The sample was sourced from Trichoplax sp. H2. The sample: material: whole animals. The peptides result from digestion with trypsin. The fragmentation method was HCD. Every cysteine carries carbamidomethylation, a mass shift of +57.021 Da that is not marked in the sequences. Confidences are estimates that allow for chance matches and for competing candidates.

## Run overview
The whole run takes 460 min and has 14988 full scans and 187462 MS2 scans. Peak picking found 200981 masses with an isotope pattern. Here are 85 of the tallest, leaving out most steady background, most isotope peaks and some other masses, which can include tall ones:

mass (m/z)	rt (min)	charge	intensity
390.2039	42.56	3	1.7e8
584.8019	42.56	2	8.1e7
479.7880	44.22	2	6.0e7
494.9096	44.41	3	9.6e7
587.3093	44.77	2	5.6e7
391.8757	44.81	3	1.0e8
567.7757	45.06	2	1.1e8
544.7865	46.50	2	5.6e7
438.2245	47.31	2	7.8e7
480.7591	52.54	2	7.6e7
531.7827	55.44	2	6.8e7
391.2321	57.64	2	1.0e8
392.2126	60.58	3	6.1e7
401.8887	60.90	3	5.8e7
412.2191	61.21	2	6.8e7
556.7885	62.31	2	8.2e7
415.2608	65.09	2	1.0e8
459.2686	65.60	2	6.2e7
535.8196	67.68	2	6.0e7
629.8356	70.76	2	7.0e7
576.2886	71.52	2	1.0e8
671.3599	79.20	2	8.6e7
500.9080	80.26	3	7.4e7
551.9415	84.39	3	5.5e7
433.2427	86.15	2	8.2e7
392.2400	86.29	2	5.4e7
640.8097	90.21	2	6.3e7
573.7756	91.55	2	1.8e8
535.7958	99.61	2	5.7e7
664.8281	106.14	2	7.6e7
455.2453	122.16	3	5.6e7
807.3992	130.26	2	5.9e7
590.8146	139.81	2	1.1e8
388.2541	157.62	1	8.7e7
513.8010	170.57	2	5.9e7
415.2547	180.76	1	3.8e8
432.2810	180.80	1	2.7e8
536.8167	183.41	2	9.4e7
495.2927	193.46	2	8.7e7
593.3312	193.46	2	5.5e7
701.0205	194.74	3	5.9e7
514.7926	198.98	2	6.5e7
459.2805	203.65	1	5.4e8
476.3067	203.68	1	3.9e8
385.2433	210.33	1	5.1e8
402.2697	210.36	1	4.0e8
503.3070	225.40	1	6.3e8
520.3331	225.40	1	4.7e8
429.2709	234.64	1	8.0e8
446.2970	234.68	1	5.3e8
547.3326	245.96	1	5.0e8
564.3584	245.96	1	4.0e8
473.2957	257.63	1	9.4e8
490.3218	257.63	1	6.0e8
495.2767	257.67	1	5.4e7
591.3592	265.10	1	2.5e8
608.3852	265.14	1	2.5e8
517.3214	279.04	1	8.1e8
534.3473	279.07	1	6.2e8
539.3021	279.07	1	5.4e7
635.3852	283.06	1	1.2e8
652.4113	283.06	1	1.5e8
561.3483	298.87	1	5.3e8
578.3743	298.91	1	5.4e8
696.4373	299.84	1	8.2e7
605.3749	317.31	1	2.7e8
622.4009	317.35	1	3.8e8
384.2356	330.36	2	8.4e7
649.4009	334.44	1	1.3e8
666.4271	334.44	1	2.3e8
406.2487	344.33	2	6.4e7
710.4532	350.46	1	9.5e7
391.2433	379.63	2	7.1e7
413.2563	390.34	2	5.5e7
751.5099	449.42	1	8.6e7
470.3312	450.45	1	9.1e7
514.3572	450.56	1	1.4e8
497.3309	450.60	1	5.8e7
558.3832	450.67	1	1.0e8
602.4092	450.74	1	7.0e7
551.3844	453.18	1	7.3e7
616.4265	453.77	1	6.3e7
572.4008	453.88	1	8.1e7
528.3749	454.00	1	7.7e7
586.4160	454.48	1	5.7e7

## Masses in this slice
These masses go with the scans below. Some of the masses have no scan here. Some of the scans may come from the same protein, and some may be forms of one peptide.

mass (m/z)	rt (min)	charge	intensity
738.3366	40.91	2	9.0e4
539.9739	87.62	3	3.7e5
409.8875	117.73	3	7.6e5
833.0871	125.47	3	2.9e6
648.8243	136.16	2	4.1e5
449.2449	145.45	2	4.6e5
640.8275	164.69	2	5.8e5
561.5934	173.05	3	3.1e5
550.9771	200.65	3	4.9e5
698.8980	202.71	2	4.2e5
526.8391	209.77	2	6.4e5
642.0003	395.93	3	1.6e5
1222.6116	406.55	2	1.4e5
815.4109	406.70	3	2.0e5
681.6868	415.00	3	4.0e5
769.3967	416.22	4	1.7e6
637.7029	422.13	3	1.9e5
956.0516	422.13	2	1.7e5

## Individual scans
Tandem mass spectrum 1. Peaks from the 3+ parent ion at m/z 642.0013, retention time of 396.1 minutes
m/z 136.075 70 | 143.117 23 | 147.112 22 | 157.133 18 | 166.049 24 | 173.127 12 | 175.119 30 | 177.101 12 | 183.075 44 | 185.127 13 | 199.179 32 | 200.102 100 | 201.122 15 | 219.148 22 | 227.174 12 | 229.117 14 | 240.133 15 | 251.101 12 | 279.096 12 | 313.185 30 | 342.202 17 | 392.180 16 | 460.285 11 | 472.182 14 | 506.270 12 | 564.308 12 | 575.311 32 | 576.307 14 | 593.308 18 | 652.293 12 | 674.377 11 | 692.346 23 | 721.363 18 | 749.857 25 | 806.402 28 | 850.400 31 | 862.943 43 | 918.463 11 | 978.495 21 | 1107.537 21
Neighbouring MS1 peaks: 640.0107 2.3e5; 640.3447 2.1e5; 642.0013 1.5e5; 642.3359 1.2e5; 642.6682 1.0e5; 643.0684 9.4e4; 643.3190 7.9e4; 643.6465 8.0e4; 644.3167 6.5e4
Leading candidate: AQLIDYLEKEQSSMIR
Confidence in the match: almost certain
Fragment annotation: 136.075 imm. Y, 175.119 y1, 183.075 b2-NH3, 199.179 int. LI-CO, 200.102 b2, 201.122 int. ID-CO, 227.174 int. LI, 229.117 int. ID, 251.101 int. DY-CO, 279.096 int. DY, 313.185 b3, 342.202 int. LID, 392.180 int. IDY, 506.270 y4, 593.308 y5, 692.346 y11(2+), 721.363 y6, 749.857 y12(2+), 806.402 y13(2+), 850.400 y7, 862.943 y14(2+), 918.463 y15-NH3(2+), 978.495 y8, 1107.537 y9

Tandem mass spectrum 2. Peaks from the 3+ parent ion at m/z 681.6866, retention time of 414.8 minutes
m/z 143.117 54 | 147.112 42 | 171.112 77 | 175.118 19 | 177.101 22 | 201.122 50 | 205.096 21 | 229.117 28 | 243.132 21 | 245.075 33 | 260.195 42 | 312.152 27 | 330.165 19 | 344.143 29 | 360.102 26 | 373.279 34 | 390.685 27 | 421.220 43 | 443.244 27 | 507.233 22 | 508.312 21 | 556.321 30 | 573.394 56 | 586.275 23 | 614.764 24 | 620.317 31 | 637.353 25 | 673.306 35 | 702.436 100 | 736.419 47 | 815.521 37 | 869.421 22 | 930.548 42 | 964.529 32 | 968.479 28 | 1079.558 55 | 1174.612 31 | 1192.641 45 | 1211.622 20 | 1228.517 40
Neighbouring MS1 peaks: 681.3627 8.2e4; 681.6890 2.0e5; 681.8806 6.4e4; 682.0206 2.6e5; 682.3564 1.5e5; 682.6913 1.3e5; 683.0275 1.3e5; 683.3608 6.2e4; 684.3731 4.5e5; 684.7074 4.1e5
Leading candidate: FGPFHSPVDEDIESLLLK
Confidence in the match: almost certain
Fragment annotation: 147.112 y1, 177.101 a2, 201.122 int. SL, 205.096 b2, 229.117 int. DI, 243.132 int. IE, 245.075 int. DE, 260.195 y2, 312.152 int. PVD, 330.165 int. IES, 344.143 int. VDE, 360.102 int. DED, 373.279 y3, 421.220 int. HSPV, 443.244 int. IESL, 573.394 y5, 586.275 b5, 614.764 b11(2+), 673.306 b6, 702.436 y6, 815.521 y7, 869.421 b8, 930.548 y8, 1174.612 y10, 1228.517 b11
Probably mixed in: VALDDIVEFLTK (2+, m/z 681.88): 171.112 b2, 508.312 y4, 637.353 y5, 736.419 y6, 964.529 y8, 1079.558 y9, 1192.641 y10

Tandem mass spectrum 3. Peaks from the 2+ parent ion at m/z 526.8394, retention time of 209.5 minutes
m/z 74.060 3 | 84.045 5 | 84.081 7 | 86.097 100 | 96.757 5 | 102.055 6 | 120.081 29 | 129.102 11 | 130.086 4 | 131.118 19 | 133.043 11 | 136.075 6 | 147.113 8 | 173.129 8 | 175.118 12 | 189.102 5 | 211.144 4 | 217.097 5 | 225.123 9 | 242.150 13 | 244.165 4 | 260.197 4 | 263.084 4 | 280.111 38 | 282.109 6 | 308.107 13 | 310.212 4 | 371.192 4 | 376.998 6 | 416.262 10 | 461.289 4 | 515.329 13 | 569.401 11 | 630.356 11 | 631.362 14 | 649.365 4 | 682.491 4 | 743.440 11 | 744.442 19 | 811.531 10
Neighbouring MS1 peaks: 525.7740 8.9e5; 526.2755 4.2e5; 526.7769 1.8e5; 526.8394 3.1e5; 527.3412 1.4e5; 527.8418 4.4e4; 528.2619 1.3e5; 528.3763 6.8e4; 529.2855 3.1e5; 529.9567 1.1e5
Leading candidate: LQELPIVIK
Confidence in the match: almost certain
Fragment annotation: 84.045 imm. E-H2O, 84.081 imm. K-NH3, 86.097 imm. L/I, 102.055 imm. E, 129.102 y1-H2O, 130.086 y1-NH3, 147.113 y1, 225.123 b2-NH3, 242.150 b2, 260.197 y2, 310.212 int. PIV, 371.192 b3, 461.289 y8-H2O(2+), 569.401 y5, 682.491 y6, 811.531 y7
Probably mixed in: CFLDVGLAR (2+, m/z 525.77): 175.118 y1, 308.107 b2, 416.262 y4, 515.329 y5, 630.356 y6, 743.440 y7

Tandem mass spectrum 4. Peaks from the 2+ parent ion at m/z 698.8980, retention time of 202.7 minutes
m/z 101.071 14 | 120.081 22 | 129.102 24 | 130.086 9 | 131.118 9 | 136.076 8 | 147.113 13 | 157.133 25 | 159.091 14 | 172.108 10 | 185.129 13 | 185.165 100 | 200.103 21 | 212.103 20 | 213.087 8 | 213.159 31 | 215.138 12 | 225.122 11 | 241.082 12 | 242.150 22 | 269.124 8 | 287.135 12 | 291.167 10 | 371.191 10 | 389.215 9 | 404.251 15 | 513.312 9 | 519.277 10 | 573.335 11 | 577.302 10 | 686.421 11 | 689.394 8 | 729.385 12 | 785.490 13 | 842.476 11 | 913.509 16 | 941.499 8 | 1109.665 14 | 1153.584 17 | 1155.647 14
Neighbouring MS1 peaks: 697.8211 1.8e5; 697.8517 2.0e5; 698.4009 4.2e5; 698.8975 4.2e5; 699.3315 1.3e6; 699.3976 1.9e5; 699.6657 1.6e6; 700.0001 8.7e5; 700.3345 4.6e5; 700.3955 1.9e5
Leading candidate: LQELALSEGALPR
Confidence in the match: highly likely
Fragment annotation: 101.071 imm. Q, 225.122 b2-NH3, 242.150 b2, 371.191 b3, 513.312 y5, 729.385 y7, 842.476 y8, 913.509 y9, 941.499 b9, 1155.647 y11
Probably mixed in: QASPNIVIALAGNK (2+, m/z 698.40): 147.113 y1, 200.103 b2, 287.135 b3, 389.215 y4, 573.335 y6, 686.421 y7, 785.490 y8, 1109.665 y11

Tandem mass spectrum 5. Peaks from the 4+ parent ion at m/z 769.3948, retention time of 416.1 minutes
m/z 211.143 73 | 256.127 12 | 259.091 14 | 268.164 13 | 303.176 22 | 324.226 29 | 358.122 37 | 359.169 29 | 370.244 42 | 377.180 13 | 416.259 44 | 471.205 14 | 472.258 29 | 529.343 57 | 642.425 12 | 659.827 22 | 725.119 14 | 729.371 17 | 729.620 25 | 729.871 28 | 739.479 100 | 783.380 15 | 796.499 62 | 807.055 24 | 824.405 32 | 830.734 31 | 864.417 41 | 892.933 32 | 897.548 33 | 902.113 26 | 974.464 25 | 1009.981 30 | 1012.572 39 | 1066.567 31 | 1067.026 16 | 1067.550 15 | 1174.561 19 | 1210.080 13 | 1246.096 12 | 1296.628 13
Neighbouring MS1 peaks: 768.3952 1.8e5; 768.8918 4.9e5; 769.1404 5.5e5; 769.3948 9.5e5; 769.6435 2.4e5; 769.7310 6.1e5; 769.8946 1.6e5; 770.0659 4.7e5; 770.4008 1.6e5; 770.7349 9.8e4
Leading candidate: SAPLLTAASELAYHTIDCSALNAEELRR selected as M+2
Confidence in the match: highly likely
Fragment annotation: 256.127 b3, 324.226 int. PLL, 659.827 y11(2+), 729.371 y26(4+), 729.620 y26(4+) 13C, 729.871 y26(4+) 13C2, 783.380 y20(3+), 807.055 y21(3+), 824.405 y14(2+), 830.734 y22(3+), 864.417 y23(3+), 892.933 y15(2+), 902.113 y24(3+), 974.464 y16(2+), 1009.981 y17(2+), 1174.561 y20(2+), 1210.080 y21(2+)

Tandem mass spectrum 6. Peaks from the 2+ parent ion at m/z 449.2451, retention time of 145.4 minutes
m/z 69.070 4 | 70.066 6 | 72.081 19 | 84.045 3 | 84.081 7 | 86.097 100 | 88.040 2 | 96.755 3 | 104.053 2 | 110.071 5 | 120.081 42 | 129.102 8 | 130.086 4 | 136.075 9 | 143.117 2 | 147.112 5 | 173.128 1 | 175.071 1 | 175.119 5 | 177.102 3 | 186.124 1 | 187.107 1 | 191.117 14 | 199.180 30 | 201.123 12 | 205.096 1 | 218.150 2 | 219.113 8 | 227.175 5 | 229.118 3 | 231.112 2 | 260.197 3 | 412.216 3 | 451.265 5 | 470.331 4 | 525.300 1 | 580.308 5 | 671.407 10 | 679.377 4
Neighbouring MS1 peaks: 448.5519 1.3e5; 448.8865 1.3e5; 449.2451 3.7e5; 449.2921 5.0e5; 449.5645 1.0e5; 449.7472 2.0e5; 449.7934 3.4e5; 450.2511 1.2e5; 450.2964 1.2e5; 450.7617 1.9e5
Leading candidate: FAVEYIR
Confidence in the match: almost certain
Fragment annotation: 72.081 imm. V, 84.045 imm. E-H2O, 86.097 imm. L/I, 120.081 imm. F, 136.075 imm. Y, 175.119 y1, 191.117 a2, 201.123 int. VE-CO, 219.113 b2, 229.118 int. VE, 451.265 y3, 580.308 y4, 679.377 y5

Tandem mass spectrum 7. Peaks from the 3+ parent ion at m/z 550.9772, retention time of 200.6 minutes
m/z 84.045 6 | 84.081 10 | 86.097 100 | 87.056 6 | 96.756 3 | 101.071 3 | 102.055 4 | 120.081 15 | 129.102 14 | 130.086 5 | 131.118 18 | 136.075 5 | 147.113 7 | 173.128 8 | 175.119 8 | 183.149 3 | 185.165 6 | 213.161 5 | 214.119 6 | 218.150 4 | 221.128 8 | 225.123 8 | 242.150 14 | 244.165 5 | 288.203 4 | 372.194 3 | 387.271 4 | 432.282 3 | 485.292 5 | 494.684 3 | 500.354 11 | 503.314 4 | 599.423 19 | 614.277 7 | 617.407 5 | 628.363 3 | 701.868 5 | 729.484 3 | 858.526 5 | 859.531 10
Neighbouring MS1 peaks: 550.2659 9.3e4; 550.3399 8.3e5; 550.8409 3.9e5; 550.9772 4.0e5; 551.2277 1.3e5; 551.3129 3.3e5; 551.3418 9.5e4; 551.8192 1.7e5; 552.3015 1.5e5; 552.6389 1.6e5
Leading candidate: KTDGPDPNNIVLVLR
Confidence in the match: highly likely
Fragment annotation: 84.081 imm. K-NH3, 86.097 imm. L/I, 87.056 imm. N, 175.119 y1, 185.165 int. IV-CO, 213.161 int. IV, 288.203 y2, 387.271 y3, 500.354 y4, 599.423 y5, 614.277 b6
Probably mixed in: LQELLATIAK (2+, m/z 550.34): 147.113 y1, 218.150 y2, 242.150 b2, 432.282 y4, 503.314 y5, 729.484 y7, 858.526 y8

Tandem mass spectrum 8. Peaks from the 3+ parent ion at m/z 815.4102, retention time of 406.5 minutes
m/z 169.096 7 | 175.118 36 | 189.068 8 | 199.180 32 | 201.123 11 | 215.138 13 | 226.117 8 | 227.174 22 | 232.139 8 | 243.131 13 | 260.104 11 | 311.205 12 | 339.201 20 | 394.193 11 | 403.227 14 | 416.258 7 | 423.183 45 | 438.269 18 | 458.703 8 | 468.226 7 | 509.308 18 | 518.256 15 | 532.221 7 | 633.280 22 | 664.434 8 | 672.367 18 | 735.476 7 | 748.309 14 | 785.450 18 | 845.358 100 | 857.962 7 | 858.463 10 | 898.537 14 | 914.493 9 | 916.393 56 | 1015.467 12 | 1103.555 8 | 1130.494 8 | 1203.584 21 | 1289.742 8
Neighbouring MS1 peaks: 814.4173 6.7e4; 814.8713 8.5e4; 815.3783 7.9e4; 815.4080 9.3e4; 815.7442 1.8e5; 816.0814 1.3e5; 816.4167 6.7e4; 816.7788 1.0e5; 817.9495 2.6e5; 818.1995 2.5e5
Leading candidate: ILPAGLVAYLESSDVAPDDDIDR
Confidence in the match: almost certain
Fragment annotation: 169.096 int. PA, 175.118 y1, 199.180 a2, 215.138 int. LE-CO, 226.117 int. PAG, 227.174 b2, 243.131 int. LE, 339.201 int. LPAG, 403.227 y3, 423.183 y7(2+), 438.269 int. PAGLV, 458.703 y8(2+), 509.308 int. PAGLVA, 518.256 y4, 633.280 y5, 664.434 b7, 735.476 b8, 748.309 y6, 845.358 y7, 898.537 b9, 916.393 y8, 1015.467 y9, 1130.494 y10

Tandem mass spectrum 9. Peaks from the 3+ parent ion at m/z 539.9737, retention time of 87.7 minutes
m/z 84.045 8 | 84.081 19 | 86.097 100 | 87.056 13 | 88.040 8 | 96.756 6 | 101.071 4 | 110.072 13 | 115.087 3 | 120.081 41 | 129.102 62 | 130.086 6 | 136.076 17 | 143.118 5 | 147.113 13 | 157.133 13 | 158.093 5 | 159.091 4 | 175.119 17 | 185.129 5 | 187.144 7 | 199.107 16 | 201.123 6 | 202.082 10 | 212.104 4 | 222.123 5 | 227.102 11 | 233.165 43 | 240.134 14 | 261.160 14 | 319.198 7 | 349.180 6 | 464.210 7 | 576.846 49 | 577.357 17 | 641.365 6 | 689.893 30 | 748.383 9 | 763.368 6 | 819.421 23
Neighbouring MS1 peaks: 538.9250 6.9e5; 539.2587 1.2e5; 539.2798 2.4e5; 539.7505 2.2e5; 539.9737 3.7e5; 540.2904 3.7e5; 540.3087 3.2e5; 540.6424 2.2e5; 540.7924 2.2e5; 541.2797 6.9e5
Leading candidate: (pyro)-QKPEPTTNRPVVLR
Confidence in the match: highly likely
Fragment annotation: 84.045 a1, 84.081 imm. K-NH3, 86.097 imm. L/I, 87.056 imm. N, 101.071 imm. Q, 158.093 y1-NH3, 175.119 y1, 222.123 b2-H2O, 240.134 b2, 576.846 y10(2+), 641.365 y11(2+), 689.893 y12(2+)

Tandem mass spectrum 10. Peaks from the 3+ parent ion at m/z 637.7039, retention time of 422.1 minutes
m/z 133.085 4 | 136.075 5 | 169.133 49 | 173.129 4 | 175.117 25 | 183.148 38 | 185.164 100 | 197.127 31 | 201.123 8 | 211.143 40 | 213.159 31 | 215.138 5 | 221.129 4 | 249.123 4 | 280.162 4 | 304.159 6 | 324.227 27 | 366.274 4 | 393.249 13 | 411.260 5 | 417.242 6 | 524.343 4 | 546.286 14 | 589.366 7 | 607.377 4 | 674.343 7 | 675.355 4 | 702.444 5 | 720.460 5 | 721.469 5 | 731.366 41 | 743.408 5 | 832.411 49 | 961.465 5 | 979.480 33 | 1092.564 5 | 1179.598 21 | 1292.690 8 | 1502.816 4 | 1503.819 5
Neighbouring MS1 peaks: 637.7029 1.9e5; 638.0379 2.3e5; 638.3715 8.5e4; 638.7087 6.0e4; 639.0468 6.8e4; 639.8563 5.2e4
Leading candidate: VIPVPLLSLFTGQELER
Confidence in the match: almost certain
Fragment annotation: 169.133 int. PV-CO, 173.129 int. LS-CO, 175.117 y1, 183.148 int. IP-CO, 185.164 a2, 197.127 int. PV, 201.123 int. LS, 211.143 int. IP, 213.159 b2, 221.129 int. FT-CO, 249.123 int. FT, 304.159 y2, 324.227 int. PLL, 411.260 int. PLLS, 417.242 y3, 524.343 int. PLLSL, 546.286 y4, 607.377 int. PVPLLS, 674.343 y5, 731.366 y6, 832.411 y7, 961.465 y8-H2O, 979.480 y8, 1092.564 y9, 1179.598 y10, 1292.690 y11, 1502.816 y13, 1503.819 y13 13C

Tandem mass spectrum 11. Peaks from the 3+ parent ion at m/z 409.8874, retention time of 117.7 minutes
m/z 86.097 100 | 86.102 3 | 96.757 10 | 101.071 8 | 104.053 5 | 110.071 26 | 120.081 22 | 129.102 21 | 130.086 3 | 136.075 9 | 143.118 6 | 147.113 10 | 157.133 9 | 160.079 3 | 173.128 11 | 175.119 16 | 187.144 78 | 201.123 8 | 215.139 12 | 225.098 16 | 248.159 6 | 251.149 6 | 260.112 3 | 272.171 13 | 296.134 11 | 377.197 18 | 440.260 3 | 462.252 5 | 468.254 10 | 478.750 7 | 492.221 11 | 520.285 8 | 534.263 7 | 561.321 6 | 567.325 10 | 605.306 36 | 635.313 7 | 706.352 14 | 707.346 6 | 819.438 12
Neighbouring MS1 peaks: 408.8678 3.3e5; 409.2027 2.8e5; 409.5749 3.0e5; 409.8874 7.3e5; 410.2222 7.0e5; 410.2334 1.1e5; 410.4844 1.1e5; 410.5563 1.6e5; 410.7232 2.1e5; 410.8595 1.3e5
Leading candidate: LASHLADFTPR
Confidence in the match: almost certain
Fragment annotation: 86.097 imm. L/I, 110.071 imm. H, 120.081 imm. F, 157.133 a2, 175.119 y1, 225.098 int. SH, 251.149 int. HL, 272.171 y2, 296.134 int. ASH, 478.750 b9(2+), 520.285 y4, 635.313 y5, 706.352 y6, 819.438 y7

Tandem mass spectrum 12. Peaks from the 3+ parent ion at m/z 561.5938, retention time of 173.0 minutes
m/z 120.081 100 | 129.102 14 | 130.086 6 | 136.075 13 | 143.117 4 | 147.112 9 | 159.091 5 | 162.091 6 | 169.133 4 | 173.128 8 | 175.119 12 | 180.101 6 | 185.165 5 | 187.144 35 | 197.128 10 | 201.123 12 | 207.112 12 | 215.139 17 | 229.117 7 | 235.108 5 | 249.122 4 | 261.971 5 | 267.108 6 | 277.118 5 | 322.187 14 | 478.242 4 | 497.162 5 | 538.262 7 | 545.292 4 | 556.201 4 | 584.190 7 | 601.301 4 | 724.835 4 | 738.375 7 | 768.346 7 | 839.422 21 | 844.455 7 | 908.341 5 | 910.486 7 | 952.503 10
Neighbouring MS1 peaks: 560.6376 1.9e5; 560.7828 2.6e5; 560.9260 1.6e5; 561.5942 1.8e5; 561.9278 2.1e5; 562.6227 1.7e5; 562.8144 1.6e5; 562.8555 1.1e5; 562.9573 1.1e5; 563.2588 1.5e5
Leading candidate: FSDDEHITSLSEFR
Confidence in the match: almost certain
Fragment annotation: 120.081 imm. F, 173.128 int. SL-CO, 175.119 y1, 187.144 int. IT-CO, 197.128 int. IT-H2O, 201.123 int. SL, 207.112 a2, 215.139 int. IT, 235.108 b2, 249.122 int. EF-CO, 267.108 int. EH, 277.118 int. EF, 322.187 y2, 497.162 int. DDEH, 538.262 y4, 545.292 y9(2+), 601.301 y10-NH3(2+), 724.835 y12(2+), 738.375 y6, 768.346 y13(2+), 839.422 y7, 952.503 y8

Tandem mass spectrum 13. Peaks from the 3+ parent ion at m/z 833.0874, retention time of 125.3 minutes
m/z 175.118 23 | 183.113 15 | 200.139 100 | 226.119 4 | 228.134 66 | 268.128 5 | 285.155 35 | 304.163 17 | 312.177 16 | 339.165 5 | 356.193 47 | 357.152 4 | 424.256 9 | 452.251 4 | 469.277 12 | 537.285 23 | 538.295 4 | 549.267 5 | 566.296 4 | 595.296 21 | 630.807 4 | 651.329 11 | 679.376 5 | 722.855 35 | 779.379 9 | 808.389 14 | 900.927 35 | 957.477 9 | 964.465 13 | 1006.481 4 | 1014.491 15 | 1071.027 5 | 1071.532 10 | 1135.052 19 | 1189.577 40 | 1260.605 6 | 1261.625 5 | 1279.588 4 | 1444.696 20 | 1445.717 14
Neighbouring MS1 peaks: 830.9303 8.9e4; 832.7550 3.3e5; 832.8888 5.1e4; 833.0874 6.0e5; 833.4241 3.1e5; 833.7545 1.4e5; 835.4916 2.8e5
Leading candidate: none found

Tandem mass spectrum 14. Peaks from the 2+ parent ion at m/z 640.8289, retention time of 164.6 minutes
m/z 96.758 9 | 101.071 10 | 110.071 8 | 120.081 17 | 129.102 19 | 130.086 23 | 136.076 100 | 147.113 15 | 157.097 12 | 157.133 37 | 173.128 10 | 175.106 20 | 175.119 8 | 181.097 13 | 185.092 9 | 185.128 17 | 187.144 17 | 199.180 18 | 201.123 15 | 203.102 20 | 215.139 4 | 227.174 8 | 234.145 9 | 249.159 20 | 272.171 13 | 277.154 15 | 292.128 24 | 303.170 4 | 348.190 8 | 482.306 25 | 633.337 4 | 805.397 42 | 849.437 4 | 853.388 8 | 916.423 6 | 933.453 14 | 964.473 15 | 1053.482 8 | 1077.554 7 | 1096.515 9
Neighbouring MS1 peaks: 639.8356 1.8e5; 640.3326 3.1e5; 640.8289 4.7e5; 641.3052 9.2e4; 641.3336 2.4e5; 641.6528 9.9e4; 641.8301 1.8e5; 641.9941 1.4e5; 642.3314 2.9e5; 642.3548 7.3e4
Leading candidate: ALYQYCPLPR
Confidence in the match: almost certain
Fragment annotation: 101.071 imm. Q, 136.076 imm. Y, 157.133 a2, 175.119 y1, 185.128 b2, 249.159 int. LY-CO, 272.171 y2, 277.154 int. LY, 292.128 int. YQ, 348.190 b3, 482.306 y4, 805.397 y6, 916.423 y7-NH3, 933.453 y7, 1096.515 y8

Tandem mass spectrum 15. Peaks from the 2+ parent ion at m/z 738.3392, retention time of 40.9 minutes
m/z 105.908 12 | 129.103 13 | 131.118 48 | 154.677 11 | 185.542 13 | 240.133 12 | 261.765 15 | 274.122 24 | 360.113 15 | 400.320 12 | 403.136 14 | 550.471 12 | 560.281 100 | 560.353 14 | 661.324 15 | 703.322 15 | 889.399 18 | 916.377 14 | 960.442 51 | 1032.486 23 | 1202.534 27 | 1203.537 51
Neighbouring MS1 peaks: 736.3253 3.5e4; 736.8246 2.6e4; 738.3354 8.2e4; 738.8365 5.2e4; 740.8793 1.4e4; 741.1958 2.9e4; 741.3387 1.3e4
Leading candidate: LCGNAANNTPSSNR
Confidence in the match: highly likely
Fragment annotation: 274.122 b2, 403.136 int. CGNA, 560.281 y5, 661.324 y6, 889.399 y8, 916.377 b9, 960.442 y9, 1202.534 y12

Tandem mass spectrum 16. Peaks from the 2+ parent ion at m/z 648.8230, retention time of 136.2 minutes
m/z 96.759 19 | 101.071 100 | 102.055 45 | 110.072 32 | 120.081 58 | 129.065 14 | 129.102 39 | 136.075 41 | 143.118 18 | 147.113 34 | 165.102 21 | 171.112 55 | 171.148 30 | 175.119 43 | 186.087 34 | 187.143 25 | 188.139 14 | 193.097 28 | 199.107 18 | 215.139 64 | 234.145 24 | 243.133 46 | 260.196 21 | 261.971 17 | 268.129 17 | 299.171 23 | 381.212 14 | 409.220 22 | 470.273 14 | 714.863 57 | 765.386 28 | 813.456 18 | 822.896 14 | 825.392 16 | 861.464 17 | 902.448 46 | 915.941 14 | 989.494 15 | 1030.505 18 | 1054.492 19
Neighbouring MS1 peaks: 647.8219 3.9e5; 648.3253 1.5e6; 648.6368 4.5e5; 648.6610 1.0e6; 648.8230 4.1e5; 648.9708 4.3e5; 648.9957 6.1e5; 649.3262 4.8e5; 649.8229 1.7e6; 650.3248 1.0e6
Leading candidate: LETQDDTLFSK
Confidence in the match: highly likely
Fragment annotation: 101.071 imm. Q, 102.055 imm. E, 120.081 imm. F, 129.102 y1-H2O, 147.113 y1, 215.139 a2, 234.145 y2, 243.133 b2, 381.212 y3, 825.392 y7, 1054.492 y9
Probably mixed in: LGQSEPTSLQHNLEAYR (3+, m/z 648.33): 171.112 b2, 175.119 y1, 299.171 b3, 409.220 y3, 765.386 y6, 902.448 y7, 1030.505 y8

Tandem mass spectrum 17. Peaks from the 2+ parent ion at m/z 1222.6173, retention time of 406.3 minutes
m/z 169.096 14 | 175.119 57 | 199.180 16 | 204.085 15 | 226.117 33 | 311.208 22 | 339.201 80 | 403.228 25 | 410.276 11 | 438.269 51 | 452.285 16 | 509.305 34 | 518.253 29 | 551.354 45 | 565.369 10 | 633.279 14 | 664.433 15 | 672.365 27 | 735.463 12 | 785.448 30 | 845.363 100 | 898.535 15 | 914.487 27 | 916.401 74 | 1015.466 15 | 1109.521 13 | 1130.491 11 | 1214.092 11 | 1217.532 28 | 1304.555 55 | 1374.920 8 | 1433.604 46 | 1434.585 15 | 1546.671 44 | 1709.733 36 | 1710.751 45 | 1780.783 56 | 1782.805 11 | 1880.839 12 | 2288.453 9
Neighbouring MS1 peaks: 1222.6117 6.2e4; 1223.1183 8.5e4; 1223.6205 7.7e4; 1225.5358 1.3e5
Same neutral mass as scan 8, in a different charge state and at about the same time. The peaks in common include scan 8's y1, y3, y4, y5, y7, y8, y9 and y10.
Leading candidate: ILPAGLVAYLESSDVAPDDDIDR
Confidence in the match: almost certain
Fragment annotation: 169.096 int. PA, 175.119 y1, 199.180 a2, 226.117 int. PAG, 339.201 int. LPAG, 403.228 y3, 438.269 int. PAGLV, 452.285 b5, 509.305 int. PAGLVA, 518.253 y4, 565.369 b6, 633.279 y5, 664.433 b7, 735.463 b8, 845.363 y7, 898.535 b9, 916.401 y8, 1015.466 y9, 1109.521 y21(2+), 1130.491 y10, 1214.092 prec-NH3(2+), 1217.532 y11, 1304.555 y12, 1433.604 y13, 1546.671 y14, 1709.733 y15, 1780.783 y16

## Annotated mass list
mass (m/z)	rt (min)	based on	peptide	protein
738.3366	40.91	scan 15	LCGNAANNTPSSNR	HECT-type E3 ubiquitin transferase (B3RY36)
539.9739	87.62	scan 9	(pyro)-QKPEPTTNRPVVLR	J domain-containing protein (B3RR77)
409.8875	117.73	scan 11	LASHLADFTPR	J domain-containing protein (B3RR77)
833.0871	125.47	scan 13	unlabelled	-
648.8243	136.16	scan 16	LETQDDTLFSK	J domain-containing protein (B3RR77)
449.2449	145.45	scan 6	FAVEYIR	J domain-containing protein (B3RR77)
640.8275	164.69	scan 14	ALYQYCPLPR	J domain-containing protein (B3RR77)
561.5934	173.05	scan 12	FSDDEHITSLSEFR	J domain-containing protein (B3RR77)
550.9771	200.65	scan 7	KTDGPDPNNIVLVLR	J domain-containing protein (B3RR77)
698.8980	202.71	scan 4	LQELALSEGALPR	J domain-containing protein (B3RR77)
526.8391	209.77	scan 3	LQELPIVIK	J domain-containing protein (B3RR77)
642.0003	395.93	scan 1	AQLIDYLEKEQSSMIR	J domain-containing protein (B3RR77)
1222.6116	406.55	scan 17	ILPAGLVAYLESSDVAPDDDIDR	J domain-containing protein (B3RR77)
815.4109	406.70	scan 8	ILPAGLVAYLESSDVAPDDDIDR	J domain-containing protein (B3RR77)
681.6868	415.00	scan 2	FGPFHSPVDEDIESLLLK	J domain-containing protein (B3RR77)
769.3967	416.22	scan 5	SAPLLTAASELAYHTIDCSALNAEELRR selected as M+2	J domain-containing protein (B3RR77)
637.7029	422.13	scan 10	VIPVPLLSLFTGQELER	HECT-type E3 ubiquitin transferase (B3RY36)
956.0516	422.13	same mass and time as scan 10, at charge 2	VIPVPLLSLFTGQELER	HECT-type E3 ubiquitin transferase (B3RY36)

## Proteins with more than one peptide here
- Scans 1, 2, 3, 4, 5, 6, 7, 8, 9, 11, 12, 14, 16 and 17: 13 peptides of J domain-containing protein (TRIADDRAFT_21978, B3RR77, Trichoplax adhaerens). These scans cover residues 226-239, 294-300, 343-360, 601-613, 656-678, 718-731, 1194-1204, 1211-1220, 1339-1353, 1383-1421, 1473-1481 and 1630-1645 of its 2223 residues.
- Scans 10 and 15: 2 peptides of HECT-type E3 ubiquitin transferase (TRIADDRAFT_56425, B3RY36, Trichoplax adhaerens). These scans cover residues 148-161 and 4469-4485 of its 4625 residues.